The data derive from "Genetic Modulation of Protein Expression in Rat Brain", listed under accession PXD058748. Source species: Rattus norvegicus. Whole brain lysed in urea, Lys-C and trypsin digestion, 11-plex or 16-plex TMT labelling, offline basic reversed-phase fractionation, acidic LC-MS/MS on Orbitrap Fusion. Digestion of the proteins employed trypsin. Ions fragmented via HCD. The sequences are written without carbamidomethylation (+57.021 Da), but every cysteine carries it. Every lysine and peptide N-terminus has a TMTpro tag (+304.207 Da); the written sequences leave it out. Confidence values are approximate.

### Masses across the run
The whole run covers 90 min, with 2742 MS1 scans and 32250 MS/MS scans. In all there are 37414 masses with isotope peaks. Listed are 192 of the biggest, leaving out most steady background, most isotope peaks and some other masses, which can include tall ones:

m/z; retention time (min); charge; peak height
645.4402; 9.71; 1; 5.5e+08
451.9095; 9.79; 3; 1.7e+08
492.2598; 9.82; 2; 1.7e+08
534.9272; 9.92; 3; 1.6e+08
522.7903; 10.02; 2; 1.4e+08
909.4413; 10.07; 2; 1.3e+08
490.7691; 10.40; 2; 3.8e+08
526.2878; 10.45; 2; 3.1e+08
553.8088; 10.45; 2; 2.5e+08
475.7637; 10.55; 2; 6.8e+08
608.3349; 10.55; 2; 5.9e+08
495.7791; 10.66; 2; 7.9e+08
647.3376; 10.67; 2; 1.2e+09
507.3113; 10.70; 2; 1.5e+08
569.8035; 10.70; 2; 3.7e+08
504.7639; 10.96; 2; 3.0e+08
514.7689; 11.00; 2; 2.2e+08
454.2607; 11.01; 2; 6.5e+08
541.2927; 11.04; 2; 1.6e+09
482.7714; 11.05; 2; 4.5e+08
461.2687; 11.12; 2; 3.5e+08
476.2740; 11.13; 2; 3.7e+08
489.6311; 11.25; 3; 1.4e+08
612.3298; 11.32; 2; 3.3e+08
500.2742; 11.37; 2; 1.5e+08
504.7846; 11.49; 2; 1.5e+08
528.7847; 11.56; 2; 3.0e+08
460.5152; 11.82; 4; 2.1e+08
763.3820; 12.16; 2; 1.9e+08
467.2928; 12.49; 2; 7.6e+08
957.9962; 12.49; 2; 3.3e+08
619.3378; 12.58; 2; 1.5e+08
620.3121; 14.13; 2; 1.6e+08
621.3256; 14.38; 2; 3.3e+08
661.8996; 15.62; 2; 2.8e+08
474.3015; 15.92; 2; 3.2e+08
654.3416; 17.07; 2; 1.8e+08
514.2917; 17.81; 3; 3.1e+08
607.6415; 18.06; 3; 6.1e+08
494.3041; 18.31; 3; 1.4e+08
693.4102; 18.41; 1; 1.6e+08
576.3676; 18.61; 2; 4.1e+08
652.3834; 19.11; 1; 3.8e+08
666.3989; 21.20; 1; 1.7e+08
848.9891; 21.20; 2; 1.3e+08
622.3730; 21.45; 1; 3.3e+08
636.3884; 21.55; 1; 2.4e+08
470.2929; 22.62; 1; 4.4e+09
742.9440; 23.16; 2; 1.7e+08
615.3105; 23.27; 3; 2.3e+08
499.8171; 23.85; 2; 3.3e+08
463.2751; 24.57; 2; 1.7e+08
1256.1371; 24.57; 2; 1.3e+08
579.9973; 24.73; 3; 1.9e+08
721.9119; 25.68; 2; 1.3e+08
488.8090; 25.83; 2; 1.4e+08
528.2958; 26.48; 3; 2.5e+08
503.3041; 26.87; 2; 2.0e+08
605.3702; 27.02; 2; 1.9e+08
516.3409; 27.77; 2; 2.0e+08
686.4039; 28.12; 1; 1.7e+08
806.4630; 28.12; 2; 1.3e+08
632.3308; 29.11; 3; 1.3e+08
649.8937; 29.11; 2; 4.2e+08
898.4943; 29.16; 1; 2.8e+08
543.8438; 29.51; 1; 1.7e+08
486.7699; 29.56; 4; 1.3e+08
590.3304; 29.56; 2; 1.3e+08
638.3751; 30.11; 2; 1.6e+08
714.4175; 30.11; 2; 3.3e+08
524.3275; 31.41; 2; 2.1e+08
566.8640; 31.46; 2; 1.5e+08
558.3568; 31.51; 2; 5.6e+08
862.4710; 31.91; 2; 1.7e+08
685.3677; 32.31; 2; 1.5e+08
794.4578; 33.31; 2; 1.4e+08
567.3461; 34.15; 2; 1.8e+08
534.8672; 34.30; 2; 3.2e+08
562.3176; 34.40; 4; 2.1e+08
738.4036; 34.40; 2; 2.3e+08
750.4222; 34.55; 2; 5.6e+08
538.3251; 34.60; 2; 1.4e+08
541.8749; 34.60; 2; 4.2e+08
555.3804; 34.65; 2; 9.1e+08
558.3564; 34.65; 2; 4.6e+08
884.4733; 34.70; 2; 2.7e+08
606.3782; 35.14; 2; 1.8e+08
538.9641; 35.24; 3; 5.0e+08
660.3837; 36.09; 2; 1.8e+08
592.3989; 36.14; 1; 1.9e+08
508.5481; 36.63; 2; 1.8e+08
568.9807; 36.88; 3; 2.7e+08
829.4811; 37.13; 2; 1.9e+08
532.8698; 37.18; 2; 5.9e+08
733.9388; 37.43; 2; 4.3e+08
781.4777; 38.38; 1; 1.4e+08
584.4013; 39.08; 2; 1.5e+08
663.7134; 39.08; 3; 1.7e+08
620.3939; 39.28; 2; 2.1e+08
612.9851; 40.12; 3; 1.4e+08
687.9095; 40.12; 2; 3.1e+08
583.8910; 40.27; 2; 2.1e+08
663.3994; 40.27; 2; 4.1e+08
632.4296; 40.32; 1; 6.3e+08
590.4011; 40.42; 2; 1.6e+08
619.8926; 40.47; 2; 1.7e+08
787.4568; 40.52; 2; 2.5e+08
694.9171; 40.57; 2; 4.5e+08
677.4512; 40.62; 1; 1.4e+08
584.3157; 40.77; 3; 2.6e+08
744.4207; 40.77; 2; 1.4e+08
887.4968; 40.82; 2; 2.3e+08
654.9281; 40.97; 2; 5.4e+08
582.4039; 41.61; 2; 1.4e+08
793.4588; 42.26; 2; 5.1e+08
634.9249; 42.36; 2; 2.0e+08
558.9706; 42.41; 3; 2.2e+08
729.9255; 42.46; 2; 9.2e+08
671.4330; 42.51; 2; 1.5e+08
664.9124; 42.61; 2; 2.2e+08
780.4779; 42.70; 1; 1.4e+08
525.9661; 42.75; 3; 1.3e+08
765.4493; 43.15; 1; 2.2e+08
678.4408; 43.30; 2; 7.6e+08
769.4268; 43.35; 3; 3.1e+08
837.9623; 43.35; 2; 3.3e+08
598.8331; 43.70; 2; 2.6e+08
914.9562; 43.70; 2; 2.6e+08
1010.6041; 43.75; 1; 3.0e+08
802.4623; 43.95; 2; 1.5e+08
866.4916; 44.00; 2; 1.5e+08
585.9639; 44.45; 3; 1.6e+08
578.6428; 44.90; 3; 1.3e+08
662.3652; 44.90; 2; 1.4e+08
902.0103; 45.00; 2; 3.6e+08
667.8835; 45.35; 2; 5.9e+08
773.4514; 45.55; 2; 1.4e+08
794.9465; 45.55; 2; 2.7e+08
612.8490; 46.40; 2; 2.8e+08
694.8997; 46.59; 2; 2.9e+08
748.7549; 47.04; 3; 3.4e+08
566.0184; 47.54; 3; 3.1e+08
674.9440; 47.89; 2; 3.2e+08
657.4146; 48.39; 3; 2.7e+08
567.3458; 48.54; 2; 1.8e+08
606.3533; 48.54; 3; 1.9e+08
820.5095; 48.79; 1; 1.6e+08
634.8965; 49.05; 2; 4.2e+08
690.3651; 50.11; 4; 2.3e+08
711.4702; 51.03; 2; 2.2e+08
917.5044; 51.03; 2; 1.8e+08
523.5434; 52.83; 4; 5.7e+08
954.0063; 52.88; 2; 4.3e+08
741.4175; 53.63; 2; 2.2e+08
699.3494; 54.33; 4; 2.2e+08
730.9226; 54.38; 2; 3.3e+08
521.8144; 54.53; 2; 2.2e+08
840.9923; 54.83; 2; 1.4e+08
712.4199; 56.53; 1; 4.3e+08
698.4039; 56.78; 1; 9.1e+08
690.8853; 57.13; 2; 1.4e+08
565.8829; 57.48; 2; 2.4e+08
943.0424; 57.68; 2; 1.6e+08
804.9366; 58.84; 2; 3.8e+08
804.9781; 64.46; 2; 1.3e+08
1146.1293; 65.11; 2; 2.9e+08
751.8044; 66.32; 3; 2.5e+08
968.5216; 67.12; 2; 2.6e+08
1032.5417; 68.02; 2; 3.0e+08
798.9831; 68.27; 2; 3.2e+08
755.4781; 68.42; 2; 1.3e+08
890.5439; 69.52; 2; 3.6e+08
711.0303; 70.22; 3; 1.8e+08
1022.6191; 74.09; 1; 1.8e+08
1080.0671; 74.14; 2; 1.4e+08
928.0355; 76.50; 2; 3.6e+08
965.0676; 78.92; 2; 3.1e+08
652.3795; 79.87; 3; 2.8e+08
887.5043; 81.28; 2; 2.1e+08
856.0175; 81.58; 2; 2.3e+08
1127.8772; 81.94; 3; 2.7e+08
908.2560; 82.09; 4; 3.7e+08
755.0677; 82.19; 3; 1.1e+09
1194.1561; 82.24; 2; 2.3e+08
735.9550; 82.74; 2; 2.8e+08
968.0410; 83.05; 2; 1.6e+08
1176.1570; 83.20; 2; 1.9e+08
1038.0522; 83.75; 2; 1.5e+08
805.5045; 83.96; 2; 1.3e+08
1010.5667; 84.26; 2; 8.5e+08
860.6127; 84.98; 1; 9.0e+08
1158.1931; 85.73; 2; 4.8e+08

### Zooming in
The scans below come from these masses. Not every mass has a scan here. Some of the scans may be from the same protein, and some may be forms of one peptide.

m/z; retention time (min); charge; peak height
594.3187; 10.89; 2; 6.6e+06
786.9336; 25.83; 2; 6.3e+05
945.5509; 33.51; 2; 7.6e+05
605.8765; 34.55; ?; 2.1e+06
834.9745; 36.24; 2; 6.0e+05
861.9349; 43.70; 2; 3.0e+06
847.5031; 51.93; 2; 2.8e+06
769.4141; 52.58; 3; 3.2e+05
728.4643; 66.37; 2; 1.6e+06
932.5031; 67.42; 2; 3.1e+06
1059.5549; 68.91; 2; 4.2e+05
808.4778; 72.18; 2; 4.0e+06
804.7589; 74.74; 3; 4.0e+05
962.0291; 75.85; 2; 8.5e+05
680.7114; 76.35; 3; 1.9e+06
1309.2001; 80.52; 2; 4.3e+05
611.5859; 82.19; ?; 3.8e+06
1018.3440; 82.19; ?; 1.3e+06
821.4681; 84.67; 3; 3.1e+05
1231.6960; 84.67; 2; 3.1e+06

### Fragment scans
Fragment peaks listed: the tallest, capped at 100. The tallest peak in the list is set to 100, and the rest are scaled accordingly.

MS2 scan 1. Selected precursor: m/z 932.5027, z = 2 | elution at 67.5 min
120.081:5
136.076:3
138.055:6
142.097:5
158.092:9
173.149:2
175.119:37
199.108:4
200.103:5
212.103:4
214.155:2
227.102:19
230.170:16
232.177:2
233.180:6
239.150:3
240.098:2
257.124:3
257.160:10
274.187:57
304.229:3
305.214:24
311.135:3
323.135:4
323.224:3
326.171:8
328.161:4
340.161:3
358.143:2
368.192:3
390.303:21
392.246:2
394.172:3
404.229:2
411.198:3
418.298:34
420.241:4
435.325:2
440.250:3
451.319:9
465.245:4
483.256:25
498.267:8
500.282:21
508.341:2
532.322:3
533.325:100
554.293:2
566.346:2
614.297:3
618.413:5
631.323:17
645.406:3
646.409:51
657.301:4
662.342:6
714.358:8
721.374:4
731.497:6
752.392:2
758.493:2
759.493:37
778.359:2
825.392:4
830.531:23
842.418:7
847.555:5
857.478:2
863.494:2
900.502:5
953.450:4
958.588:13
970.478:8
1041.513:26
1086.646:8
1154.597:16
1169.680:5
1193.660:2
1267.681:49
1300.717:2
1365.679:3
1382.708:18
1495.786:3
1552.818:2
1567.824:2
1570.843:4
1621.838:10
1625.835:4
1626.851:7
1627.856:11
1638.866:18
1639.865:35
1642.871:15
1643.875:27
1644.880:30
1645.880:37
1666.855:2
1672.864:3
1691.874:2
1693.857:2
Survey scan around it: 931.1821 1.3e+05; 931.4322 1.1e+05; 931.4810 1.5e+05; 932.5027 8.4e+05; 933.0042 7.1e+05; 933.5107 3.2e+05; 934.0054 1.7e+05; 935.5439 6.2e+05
Top candidate: LDLIAQQM(+15.99)MPEVR [99%]
Identified fragments:
y1	175.119
y2	274.187
y4	500.282
y5	631.323
y6	778.359
b1	418.298
b2	533.325
b3	646.409
b4	759.493
b5	830.531
b6	958.588
b7	1086.646
y1-17	158.092
y2-17	257.160
y4-17	483.256
y5-17	614.297
y6-64	714.358
y7-64	842.418
y8-64	970.478
y9-64	1041.513
y10-64	1154.597
y11-64	1267.681
y12-64	1382.708
b8-64	1169.680
b9-64	1300.717
b12-17	1672.864
a1	390.303
a3	618.413
a4	731.497
parent-64^2	900.502
PE-28 internal	199.108
AQ internal	200.103
PE internal	227.102
QQ internal	257.124
PEV internal	326.171
AQQ internal	328.161
MPE internal	358.143
tag ion	305.214

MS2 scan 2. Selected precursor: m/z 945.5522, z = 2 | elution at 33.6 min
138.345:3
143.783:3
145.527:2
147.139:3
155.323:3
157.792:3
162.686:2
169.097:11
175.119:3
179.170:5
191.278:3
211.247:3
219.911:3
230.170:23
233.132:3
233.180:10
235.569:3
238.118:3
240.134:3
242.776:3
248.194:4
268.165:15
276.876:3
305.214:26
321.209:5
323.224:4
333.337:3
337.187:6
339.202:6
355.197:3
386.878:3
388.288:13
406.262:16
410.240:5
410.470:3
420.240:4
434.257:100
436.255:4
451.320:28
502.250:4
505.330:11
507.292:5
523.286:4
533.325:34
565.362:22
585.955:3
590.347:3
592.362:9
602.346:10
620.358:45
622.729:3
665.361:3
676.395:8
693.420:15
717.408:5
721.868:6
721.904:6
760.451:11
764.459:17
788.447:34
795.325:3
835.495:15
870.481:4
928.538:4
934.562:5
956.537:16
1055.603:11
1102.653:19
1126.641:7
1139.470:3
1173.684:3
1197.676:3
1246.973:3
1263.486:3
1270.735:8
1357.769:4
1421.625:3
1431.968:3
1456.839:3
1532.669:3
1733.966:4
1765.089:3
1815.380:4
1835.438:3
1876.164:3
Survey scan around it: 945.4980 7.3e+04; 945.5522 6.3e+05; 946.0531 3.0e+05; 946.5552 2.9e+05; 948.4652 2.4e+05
Top candidate: EVSPAPAVAAQNK [99%]
Identified fragments:
y1	451.320
y2	565.362
y3	693.420
y4	764.459
y5	835.495
y6	934.562
y8	1102.653
y9	1173.684
y10	1270.735
y11	1357.769
y12	1456.839
b1	434.257
b2	533.325
b3	620.358
b4	717.408
b5	788.447
b7	956.537
b8	1055.603
b9	1126.641
b10	1197.676
y3-17	676.395
b3-18	602.346
a1	406.262
a2	505.330
a3	592.362
a5	760.451
a7	928.538
PA internal	169.097
APA internal	240.134
PAV internal	268.165
PAPA internal	337.187
APAV internal	339.202
VSPA internal	355.197
PAVAA internal	410.240
PAPAV internal	436.255
PAPAVA internal	507.292
tag ion	305.214

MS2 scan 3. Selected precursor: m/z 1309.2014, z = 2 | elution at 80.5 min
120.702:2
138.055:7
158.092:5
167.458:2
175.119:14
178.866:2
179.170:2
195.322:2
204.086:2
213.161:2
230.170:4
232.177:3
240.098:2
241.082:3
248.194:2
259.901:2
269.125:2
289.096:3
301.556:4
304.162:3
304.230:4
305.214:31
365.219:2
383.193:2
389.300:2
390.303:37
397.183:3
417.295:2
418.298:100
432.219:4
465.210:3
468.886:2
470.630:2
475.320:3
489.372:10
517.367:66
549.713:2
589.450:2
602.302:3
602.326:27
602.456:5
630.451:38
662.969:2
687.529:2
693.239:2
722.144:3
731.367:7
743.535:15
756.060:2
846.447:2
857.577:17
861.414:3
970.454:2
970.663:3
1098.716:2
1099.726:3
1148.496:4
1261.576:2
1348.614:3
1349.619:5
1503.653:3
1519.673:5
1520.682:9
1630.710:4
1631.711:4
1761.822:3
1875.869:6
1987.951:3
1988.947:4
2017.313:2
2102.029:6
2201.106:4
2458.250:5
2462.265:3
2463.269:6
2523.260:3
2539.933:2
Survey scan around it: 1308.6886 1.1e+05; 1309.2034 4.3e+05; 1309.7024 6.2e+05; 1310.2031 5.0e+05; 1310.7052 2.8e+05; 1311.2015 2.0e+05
Top candidate: LVLLNLQGNSLCQEEGIQER [99%]
Identified fragments:
y1	175.119
y2	304.162
y3	432.219
y5	602.326
y6	731.367
y9	1148.496
y10	1261.576
y11	1348.614
y13	1519.673
y17	1987.951
b1	418.298
b2	517.367
b3	630.451
b4	743.535
b5	857.577
b6	970.663
b7	1098.716
y1-17	158.092
y8-18	970.454
y14-17	1630.710
a1	390.303
a2	489.372
a3	602.456
VL internal	213.161
CQ internal	289.096
tag ion	305.214
b7 M+1	1099.726
y13 M+1	1520.682
y14-17 M+1	1631.711
y17 M+1	1988.947

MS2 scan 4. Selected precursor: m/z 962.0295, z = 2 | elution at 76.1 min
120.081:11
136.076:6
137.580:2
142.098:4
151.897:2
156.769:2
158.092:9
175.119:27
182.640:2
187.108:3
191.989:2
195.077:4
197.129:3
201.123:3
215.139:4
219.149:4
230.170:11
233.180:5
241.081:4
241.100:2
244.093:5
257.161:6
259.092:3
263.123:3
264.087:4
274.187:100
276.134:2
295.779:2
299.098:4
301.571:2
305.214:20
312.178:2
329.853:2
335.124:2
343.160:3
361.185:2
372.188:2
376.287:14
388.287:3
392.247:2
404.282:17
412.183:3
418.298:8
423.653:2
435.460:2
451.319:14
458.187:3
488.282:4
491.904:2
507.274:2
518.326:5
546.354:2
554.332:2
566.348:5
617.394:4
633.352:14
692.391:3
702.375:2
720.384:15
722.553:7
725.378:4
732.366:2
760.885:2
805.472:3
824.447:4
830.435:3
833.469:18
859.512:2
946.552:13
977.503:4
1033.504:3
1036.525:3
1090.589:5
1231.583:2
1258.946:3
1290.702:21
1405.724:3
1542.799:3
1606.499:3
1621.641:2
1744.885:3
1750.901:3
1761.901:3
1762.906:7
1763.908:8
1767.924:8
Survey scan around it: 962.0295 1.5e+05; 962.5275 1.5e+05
Top candidate: VNDSILFVNEVDVR [99%]
Identified fragments:
y1	175.119
y2	274.187
y4	488.282
y7	830.435
y8	977.503
y9	1090.589
y11	1290.702
y12	1405.724
b1	404.282
b2	518.326
b3	633.352
b4	720.384
b5	833.469
b6	946.552
y1-17	158.092
y2-17	257.161
y3-17	372.188
b4-18	702.375
a1	376.287
a4	692.391
a5	805.472
SI internal	201.123
NE internal	244.093
VNE internal	343.160
FVN internal	361.185
NEVD internal	458.187
imm. F	120.081
tag ion	305.214

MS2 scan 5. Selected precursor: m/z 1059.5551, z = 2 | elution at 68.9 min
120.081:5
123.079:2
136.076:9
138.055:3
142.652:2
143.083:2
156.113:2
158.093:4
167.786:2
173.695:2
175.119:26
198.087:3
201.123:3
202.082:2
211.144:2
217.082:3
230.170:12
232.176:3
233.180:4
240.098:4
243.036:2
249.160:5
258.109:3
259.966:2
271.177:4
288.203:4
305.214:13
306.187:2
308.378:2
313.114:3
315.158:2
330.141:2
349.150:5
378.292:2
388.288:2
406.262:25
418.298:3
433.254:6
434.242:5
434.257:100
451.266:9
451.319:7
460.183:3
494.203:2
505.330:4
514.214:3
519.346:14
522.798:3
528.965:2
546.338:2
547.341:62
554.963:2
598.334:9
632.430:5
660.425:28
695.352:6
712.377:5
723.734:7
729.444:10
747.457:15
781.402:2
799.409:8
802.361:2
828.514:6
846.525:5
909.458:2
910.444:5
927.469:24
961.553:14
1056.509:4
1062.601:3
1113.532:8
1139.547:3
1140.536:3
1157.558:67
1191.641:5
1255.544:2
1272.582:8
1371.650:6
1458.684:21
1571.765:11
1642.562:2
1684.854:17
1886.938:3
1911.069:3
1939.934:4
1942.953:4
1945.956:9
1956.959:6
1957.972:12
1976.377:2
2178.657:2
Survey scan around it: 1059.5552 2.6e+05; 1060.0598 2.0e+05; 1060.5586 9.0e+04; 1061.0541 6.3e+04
Top candidate: ELISVDTEQSNFYLR [99%]
Identified fragments:
y1	175.119
y2	288.203
y3	451.266
y4	598.334
y5	712.377
y6	799.409
y7	927.469
y8	1056.509
y9	1157.558
y10	1272.582
y11	1371.650
y12	1458.684
y13	1571.765
y14	1684.854
b1	434.257
b2	547.341
b3	660.425
b4	747.457
b5	846.525
b6	961.553
b7	1062.601
b8	1191.641
y1-17	158.093
y2-17	271.177
y3-18	433.254
y3-17	434.242
y5-17	695.352
y6-18	781.402
y7-18	909.458
y7-17	910.444
y9-18	1139.547
y9-17	1140.536
b4-18	729.444
b5-18	828.514
a1	406.262
a2	519.346
a3	632.430
IS internal	201.123
SN internal	202.082
DT internal	217.082
EQ-18 internal	240.098
EQ internal	258.109
QSN internal	330.141
SNF internal	349.150
imm. F	120.081
imm. Y	136.076
tag ion	305.214

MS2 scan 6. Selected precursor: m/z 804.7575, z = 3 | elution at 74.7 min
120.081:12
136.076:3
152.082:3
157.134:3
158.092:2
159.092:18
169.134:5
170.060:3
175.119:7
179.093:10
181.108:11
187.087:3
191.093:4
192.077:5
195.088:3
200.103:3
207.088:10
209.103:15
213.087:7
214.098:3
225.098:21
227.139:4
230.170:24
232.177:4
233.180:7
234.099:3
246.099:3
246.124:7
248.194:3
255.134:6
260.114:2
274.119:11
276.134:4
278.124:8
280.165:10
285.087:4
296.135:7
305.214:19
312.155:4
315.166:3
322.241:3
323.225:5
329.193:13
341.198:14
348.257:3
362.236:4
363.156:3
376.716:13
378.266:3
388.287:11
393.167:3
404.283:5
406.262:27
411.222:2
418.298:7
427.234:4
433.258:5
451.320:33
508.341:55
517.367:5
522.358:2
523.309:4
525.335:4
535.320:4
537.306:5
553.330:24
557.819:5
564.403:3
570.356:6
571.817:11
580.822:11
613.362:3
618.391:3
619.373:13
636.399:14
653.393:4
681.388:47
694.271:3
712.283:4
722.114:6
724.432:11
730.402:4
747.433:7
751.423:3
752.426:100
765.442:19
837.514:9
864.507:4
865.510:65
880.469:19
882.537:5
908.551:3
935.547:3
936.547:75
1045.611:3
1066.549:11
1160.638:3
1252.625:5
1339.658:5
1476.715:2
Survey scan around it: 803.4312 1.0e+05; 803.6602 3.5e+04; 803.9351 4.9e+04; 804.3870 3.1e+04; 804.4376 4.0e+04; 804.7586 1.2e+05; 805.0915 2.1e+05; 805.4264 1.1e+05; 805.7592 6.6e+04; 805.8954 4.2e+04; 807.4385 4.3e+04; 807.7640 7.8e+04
Top candidate: TFQALAHSWWDEQGK [99%]
Identified fragments:
y1	451.320
y2	508.341
y3	636.399
y4	765.442
y5	880.469
y6	1066.549
y7	1252.625
y8	1339.658
y9	1476.715
b1	406.262
b2	553.330
b3	681.388
b4	752.426
b5	865.510
b6	936.547
b7^2	537.306
b8	1160.638
b8^2	580.822
y3-18	618.391
y3-17	619.373
y4-18	747.433
b2-18	535.320
b8-18^2	571.817
a1	378.266
a2	525.335
a3	653.393
a4	724.432
a5	837.514
a6	908.551
AH-28 internal	181.108
QA internal	200.103
HS-18 internal	207.088
AH internal	209.103
HS internal	225.098
SW-28 internal	246.124
SW internal	274.119
FQ internal	276.134
AHS-18 internal	278.124
AHS internal	296.135
imm. F	120.081
imm. W	159.092
tag ion	305.214

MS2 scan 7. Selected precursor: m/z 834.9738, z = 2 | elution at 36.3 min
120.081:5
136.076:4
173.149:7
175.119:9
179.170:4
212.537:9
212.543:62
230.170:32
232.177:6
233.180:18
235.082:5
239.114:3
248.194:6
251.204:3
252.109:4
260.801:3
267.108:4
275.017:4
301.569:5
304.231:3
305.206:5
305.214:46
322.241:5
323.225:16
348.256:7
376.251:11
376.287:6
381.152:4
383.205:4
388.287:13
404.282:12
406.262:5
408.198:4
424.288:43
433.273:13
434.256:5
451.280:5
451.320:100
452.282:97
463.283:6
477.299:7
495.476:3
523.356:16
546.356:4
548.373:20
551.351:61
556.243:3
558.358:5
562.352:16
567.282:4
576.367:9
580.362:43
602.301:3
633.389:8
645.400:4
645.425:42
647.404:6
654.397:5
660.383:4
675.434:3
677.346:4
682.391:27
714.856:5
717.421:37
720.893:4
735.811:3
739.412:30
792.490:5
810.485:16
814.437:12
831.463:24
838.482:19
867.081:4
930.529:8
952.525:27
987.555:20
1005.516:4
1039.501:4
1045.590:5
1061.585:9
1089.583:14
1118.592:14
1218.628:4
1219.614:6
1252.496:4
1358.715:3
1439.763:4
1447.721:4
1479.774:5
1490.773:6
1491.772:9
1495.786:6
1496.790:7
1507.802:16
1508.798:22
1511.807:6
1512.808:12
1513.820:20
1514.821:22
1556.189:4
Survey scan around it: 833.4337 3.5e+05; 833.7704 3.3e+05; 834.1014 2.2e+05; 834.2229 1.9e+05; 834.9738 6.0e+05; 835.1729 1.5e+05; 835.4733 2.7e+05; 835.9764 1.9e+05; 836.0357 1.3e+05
Top candidate: FVMGVNHEK [99%]
Identified fragments:
y1	451.320
y2	580.362
y3	717.421
y4	831.463
y5	930.529
y6	987.555
y7	1118.592
b1	452.282
b2	551.351
b3	682.391
b4	739.412
b5	838.482
b6	952.525
b7	1089.583
b8	1218.628
y2-18	562.352
y4-17	814.437
a1	424.288
a2	523.356
a3	654.397
a5	810.485
a7	1061.585
HE-28 internal	239.114
NH internal	252.109
HE internal	267.108
NHE internal	381.152
GVNH internal	408.198
imm. F	120.081
tag ion	305.214

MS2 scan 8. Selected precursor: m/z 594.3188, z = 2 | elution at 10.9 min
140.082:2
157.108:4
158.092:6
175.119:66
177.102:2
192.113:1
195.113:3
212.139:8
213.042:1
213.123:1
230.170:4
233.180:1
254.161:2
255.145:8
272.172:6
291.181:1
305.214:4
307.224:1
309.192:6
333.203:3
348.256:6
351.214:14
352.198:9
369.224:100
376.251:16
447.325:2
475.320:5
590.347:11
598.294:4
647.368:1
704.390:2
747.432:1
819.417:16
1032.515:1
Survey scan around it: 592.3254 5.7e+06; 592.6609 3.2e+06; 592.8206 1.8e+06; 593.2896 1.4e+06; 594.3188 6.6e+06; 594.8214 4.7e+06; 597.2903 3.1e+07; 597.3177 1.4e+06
Top candidate: AVDGGDPPR [99%]
Identified fragments:
y1	175.119
y2	272.172
y3	369.224
y6	598.294
b1	376.251
b2	475.320
b3	590.347
b4	647.368
b5	704.390
b6	819.417
y1-18	157.108
y1-17	158.092
y2-18	254.161
y2-17	255.145
y3-18	351.214
y3-17	352.198
a1	348.256
a2	447.325
PP internal	195.113
tag ion	305.214

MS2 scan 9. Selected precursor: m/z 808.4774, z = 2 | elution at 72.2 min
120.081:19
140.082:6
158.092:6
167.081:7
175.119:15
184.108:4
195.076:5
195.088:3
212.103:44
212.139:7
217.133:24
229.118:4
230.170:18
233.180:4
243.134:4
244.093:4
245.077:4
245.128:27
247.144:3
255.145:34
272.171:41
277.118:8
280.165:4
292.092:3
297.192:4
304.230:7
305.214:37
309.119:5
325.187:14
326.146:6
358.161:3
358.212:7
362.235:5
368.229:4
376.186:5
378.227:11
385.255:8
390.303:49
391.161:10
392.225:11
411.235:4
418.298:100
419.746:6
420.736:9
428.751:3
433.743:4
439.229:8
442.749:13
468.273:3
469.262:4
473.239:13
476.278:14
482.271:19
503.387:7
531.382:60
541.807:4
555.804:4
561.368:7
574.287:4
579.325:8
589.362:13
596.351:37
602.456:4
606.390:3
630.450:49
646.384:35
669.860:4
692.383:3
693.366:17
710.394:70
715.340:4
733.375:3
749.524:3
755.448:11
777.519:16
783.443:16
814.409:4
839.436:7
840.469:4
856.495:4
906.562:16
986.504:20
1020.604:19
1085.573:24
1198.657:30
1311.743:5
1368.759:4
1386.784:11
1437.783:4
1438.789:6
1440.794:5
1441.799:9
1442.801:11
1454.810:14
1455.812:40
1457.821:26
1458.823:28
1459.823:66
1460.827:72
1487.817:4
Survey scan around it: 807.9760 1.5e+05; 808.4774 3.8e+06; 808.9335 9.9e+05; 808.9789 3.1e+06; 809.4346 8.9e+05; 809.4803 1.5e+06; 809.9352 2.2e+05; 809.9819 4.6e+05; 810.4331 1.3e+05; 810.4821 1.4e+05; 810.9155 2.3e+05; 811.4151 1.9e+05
Top candidate: LIVFENPNIPR [99%]
Identified fragments:
y1	175.119
y2	272.171
y3	385.255
y5	596.351
y6	710.394
y7	839.436
y8	986.504
y9	1085.573
y10	1198.657
b1	418.298
b2	531.382
b3	630.450
b4	777.519
b5	906.562
b6	1020.604
y1-17	158.092
y2-17	255.145
y3-17	368.229
y4-17	482.271
y5-17	579.325
y6-17	693.366
a1	390.303
a2	503.387
a3	602.456
a4	749.524
NP-28 internal	184.108
NP internal	212.103
EN internal	244.093
VF internal	247.144
FE internal	277.118
PNI internal	325.187
NPN internal	326.146
VFE internal	376.186
FEN internal	391.161
NPNI internal	439.229
imm. F	120.081
tag ion	305.214

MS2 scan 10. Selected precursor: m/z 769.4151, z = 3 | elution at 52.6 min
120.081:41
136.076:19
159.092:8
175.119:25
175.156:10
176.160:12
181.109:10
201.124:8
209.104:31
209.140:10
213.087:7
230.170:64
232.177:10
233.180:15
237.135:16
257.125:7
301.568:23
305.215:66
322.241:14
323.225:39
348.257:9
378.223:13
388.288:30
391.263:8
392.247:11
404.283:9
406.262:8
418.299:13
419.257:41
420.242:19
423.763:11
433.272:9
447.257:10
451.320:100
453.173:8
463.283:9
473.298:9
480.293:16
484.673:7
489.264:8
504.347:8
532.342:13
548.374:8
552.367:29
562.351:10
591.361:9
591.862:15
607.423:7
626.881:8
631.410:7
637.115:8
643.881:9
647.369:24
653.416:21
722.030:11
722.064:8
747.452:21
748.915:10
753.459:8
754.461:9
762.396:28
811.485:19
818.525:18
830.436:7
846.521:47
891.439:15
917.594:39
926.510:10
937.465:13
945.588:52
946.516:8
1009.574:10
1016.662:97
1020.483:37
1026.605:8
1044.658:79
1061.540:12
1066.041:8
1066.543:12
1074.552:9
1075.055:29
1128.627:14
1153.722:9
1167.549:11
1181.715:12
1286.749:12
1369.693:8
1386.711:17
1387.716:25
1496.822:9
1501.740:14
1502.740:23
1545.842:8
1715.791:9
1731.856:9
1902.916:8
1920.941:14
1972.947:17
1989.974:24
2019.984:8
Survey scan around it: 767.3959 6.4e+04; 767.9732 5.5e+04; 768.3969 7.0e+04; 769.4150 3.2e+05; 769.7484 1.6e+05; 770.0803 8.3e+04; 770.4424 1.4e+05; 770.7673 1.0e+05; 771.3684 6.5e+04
Top candidate: NLDDEEFLQQYRK [99%]
Identified fragments:
y1	451.320
y2	607.423
y5	1026.605
y7	1286.749
y7^2	643.881
y10^2	830.436
b1	419.257
b2	532.342
b3	647.369
b4	762.396
b5	891.439
b6	1020.483
b7	1167.549
y3-17	753.459
y5-17	1009.574
a1	391.263
a2	504.347
imm. F	120.081
imm. Y	136.076
tag ion	305.215

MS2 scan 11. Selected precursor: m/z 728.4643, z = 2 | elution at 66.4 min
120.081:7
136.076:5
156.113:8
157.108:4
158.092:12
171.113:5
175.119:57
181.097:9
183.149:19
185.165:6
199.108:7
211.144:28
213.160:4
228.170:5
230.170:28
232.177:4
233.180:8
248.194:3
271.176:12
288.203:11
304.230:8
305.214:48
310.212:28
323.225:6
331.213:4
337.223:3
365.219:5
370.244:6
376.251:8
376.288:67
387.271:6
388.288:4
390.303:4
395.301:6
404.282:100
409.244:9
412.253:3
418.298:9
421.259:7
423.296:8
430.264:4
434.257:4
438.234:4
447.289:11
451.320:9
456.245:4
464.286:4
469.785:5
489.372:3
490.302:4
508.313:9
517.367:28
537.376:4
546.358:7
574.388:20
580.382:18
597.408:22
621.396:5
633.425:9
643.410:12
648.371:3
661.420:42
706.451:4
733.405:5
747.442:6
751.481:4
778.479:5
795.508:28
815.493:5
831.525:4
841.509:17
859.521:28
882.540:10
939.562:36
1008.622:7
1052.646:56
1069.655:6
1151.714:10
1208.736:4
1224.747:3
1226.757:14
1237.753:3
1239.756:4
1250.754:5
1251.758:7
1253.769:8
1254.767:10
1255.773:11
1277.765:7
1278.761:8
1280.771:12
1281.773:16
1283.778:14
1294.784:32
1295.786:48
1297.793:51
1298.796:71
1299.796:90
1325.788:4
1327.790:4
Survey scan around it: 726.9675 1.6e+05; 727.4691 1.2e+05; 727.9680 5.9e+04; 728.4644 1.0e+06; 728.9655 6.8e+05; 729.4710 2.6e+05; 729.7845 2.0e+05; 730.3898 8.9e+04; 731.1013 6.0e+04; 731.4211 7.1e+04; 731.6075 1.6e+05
Top candidate: VLGSPTPLVLR [99%]
Identified fragments:
y1	175.119
y2	288.203
y3	387.271
y5	597.408
y7	795.508
y8	882.540
y9	939.562
y10	1052.646
b1	404.282
b2	517.367
b3	574.388
b4	661.420
b6	859.521
b8	1069.655
y1-18	157.108
y1-17	158.092
y2-17	271.176
y3-17	370.244
y5-17	580.382
y7-17	778.479
b4-18	643.410
b6-18	841.509
a1	376.288
a2	489.372
a4	633.425
a6	831.525
LG internal	171.113
PT-18 internal	181.097
PL-28 internal	183.149
LV-28 internal	185.165
PT internal	199.108
PL internal	211.144
LV internal	213.160
PLV internal	310.212
PTPL internal	409.244
PLVL internal	423.296
PTPLV internal	508.313
PTPLVL internal	621.396
tag ion	305.214

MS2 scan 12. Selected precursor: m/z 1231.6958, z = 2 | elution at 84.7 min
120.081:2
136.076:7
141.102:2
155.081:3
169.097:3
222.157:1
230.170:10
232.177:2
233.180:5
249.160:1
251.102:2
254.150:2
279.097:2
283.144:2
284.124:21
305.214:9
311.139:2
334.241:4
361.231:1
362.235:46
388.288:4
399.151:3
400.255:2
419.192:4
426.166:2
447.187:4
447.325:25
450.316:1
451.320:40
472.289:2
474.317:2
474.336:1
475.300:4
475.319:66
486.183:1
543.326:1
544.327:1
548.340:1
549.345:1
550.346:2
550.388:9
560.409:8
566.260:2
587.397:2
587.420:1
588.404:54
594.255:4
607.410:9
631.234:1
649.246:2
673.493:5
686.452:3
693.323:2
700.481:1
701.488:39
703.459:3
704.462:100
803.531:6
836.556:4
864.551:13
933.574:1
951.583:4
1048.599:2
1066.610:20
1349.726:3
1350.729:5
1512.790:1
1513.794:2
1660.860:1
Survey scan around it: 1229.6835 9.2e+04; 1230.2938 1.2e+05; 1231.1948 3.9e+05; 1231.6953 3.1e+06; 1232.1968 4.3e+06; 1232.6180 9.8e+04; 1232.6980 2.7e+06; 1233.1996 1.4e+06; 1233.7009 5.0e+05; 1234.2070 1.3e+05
Top candidate: GIILYSDPADYFVPGVK [99%]
Identified fragments:
y1	451.320
y2	550.388
y3	607.410
y4	704.462
y5	803.531
b1	362.235
b2	475.319
b3	588.404
b4	701.488
b5	864.551
b6	951.583
b7	1066.610
b10	1349.726
b11	1512.790
y4-18	686.452
b6-18	933.574
b7-18	1048.599
a1	334.241
a2	447.325
a3	560.409
a4	673.493
a5	836.556
PA-28 internal	141.102
PG internal	155.081
PA internal	169.097
YS internal	251.102
VPG internal	254.150
DY internal	279.097
YF-28 internal	283.144
DPA internal	284.124
YF internal	311.139
DPAD internal	399.151
DYF internal	426.166
PADY internal	447.187
PADYF internal	594.255
PADYFV internal	693.323
imm. F	120.081
imm. Y	136.076
tag ion	305.214
b10 M+1	1350.729
b11 M+1	1513.794

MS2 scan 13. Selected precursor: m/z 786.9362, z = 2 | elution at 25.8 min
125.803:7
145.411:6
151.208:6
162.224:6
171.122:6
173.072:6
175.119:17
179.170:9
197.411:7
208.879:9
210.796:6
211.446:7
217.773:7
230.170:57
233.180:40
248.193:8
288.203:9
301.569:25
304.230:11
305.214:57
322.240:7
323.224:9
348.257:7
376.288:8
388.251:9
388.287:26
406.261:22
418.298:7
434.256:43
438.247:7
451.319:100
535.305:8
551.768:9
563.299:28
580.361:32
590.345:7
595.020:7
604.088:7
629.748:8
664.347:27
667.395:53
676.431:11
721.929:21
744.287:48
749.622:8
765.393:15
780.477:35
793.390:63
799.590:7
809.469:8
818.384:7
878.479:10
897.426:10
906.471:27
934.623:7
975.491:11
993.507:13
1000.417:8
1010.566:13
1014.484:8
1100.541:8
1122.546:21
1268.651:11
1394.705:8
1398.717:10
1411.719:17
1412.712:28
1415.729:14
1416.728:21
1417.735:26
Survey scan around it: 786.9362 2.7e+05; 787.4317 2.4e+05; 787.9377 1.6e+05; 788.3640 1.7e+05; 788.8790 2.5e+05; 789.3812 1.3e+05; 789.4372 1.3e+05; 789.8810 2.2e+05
Top candidate: EETELSEK [95%]
Identified fragments:
y1	451.319
y2	580.361
y3	667.395
y4	780.477
y6	1010.566
b1	434.256
b2	563.299
b3	664.347
b4	793.390
b5	906.471
b6	993.507
b7	1122.546
b6-18	975.491
a1	406.261
a2	535.305
a4	765.393
a5	878.479
tag ion	305.214

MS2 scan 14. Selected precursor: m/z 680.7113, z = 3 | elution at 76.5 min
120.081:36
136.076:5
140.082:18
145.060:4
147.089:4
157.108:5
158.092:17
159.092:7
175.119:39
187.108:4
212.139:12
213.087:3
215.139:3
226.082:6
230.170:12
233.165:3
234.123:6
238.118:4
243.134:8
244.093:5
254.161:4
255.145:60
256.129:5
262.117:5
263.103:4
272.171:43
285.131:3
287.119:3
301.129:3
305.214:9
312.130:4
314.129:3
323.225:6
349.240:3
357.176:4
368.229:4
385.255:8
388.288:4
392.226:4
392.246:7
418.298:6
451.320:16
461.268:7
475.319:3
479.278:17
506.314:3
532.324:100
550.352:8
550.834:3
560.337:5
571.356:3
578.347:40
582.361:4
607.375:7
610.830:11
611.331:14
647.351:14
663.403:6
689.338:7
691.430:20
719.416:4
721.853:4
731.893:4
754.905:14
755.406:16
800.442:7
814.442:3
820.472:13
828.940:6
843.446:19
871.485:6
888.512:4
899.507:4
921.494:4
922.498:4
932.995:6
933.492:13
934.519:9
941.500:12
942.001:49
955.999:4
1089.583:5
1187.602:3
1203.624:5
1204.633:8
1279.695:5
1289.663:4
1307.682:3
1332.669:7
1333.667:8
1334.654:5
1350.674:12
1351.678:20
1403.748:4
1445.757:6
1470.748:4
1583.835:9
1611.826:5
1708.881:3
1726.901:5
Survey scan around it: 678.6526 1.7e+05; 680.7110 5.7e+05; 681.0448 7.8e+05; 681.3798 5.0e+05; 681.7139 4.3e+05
Top candidate: SSVLENFVGRDFLPR [99%]
Identified fragments:
y1	175.119
y2	272.171
y3	385.255
y4	532.324
y5	647.351
y10^2	610.830
y12^2	731.893
b1	392.246
b2	479.278
b3	578.347
b4	691.430
b5	820.472
b6	934.519
b11^2	754.905
y1-18	157.108
y1-17	158.092
y2-18	254.161
y2-17	255.145
y3-17	368.229
y7-17	843.446
y9-17	1089.583
y10-17	1203.624
y11-17	1332.669
y12-17	1445.757
b2-18	461.268
b3-18	560.337
a3	550.352
SV internal	187.108
LE-28 internal	215.139
EN-18 internal	226.082
NF-28 internal	234.123
LE internal	243.134
EN internal	244.093
NF internal	262.117
DF internal	263.103
LEN internal	357.176
imm. F	120.081
tag ion	305.214
y10^2 M+1	611.331
b11^2 M+1	755.406
y11-17 M+1	1333.667

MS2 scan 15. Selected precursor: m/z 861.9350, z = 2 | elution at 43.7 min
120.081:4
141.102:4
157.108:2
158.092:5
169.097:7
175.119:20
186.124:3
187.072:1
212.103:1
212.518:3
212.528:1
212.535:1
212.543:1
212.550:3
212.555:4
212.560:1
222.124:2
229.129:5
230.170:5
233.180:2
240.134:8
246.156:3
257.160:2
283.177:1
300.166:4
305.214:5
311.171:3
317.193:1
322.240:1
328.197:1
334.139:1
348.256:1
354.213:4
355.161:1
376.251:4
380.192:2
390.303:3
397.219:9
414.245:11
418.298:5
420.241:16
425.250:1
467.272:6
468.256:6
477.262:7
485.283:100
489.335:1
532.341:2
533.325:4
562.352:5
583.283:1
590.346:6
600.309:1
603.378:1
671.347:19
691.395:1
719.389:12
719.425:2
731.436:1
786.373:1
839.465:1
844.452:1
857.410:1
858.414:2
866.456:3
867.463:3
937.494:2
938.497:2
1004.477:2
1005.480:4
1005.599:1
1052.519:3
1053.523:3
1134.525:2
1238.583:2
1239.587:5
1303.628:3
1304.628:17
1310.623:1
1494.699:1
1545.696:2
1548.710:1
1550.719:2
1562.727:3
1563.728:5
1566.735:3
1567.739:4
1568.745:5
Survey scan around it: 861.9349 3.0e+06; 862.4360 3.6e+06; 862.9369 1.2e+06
Top candidate: DGLEFADADAPAAR [99%]
Identified fragments:
y1	175.119
y2	246.156
y3	317.193
y4	414.245
y5	485.283
y6	600.309
y7	671.347
y8	786.373
y9	857.410
y10	1004.477
y13	1303.628
b1	420.241
b2	477.262
b3	590.346
b4	719.389
b5	866.456
b6	937.494
b7	1052.519
b9	1238.583
y1-18	157.108
y1-17	158.092
y2-17	229.129
y3-17	300.166
y4-17	397.219
y5-17	468.256
y6-17	583.283
a3	562.352
a4	691.395
AP-28 internal	141.102
AP internal	169.097
AD internal	187.072
APA internal	240.134
APAA internal	311.171
FAD internal	334.139
ADAP internal	355.161
imm. F	120.081
tag ion	305.214
b5 M+1	867.463
b6 M+1	938.497
b7 M+1	1053.523

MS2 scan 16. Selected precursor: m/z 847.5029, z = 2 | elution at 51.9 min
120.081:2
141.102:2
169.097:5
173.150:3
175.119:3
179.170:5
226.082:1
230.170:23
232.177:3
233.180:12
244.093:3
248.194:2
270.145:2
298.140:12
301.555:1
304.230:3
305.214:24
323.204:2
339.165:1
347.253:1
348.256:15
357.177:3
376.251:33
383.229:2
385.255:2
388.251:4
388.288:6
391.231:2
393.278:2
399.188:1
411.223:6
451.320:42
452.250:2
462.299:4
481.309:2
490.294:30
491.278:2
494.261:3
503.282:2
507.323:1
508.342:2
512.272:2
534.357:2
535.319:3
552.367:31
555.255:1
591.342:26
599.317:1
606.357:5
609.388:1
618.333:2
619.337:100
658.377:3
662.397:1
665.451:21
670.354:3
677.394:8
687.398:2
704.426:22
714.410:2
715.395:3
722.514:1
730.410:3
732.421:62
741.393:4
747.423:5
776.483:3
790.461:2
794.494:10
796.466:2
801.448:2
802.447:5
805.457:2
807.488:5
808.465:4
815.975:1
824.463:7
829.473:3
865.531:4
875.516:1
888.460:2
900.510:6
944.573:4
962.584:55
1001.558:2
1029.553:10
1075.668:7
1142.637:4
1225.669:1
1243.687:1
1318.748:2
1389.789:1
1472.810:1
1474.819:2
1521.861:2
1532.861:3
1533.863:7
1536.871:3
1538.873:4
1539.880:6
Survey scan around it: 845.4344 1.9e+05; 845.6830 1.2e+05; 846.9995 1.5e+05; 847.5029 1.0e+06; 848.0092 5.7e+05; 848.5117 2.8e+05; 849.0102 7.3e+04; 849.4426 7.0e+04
Top candidate: ANELPAELTK [99%]
Identified fragments:
y1	451.320
y2	552.367
y3	665.451
y4	794.494
y5	865.531
y6	962.584
y7	1075.668
y9	1318.748
b1	376.251
b2	490.294
b3	619.337
b4	732.421
b5	829.473
b6	900.510
b7	1029.553
b8	1142.637
b9	1243.687
y2-18	534.357
y4-18	776.483
y6-18	944.573
b4-18	714.410
b4-17	715.395
b9-18	1225.669
a1	348.256
a2	462.299
a3	591.342
a4	704.426
a7	1001.558
PA-28 internal	141.102
PA internal	169.097
NE-18 internal	226.082
NE internal	244.093
PAE internal	298.140
NEL-18 internal	339.165
NEL internal	357.177
ELPA internal	411.223
PAELT internal	512.272
tag ion	305.214

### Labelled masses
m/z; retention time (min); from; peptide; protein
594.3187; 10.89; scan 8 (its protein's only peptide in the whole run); AVDGGDPPR; Pcdh7 (rests on one peptide)
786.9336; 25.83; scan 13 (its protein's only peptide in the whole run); EETELSEK; Msl1 (rests on one peptide)
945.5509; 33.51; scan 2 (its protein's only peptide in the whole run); EVSPAPAVAAQNK; Sipa1l3 (rests on one peptide)
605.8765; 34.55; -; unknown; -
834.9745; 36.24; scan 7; FVMGVNHEK; Gapdh
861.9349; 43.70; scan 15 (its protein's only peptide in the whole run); DGLEFADADAPAAR; Otud7a (rests on one peptide)
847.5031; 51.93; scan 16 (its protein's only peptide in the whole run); ANELPAELTK; Ankrd29 (rests on one peptide)
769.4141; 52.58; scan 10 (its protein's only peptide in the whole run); NLDDEEFLQQYRK; Pdcl (rests on one peptide)
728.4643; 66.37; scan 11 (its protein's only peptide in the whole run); VLGSPTPLVLR; Cntn3 (rests on one peptide)
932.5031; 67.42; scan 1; LDLIAQQM(+15.99)MPEVR; Atp6v1e1
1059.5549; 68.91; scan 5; ELISVDTEQSNFYLR; Cp
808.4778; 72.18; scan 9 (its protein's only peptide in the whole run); LIVFENPNIPR; Igsf21 (rests on one peptide)
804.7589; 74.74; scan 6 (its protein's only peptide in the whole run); TFQALAHSWWDEQGK; Coq3 (rests on one peptide)
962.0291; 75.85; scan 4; VNDSILFVNEVDVR; Dlg4
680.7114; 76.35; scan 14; SSVLENFVGRDFLPR; Dnm1 (or a close relative)
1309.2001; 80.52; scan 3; LVLLNLQGNSLCQEEGIQER; Rabggta
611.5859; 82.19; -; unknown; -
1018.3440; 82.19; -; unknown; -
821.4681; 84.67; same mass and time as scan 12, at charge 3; GIILYSDPADYFVPGVK; Folh1
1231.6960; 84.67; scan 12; GIILYSDPADYFVPGVK; Folh1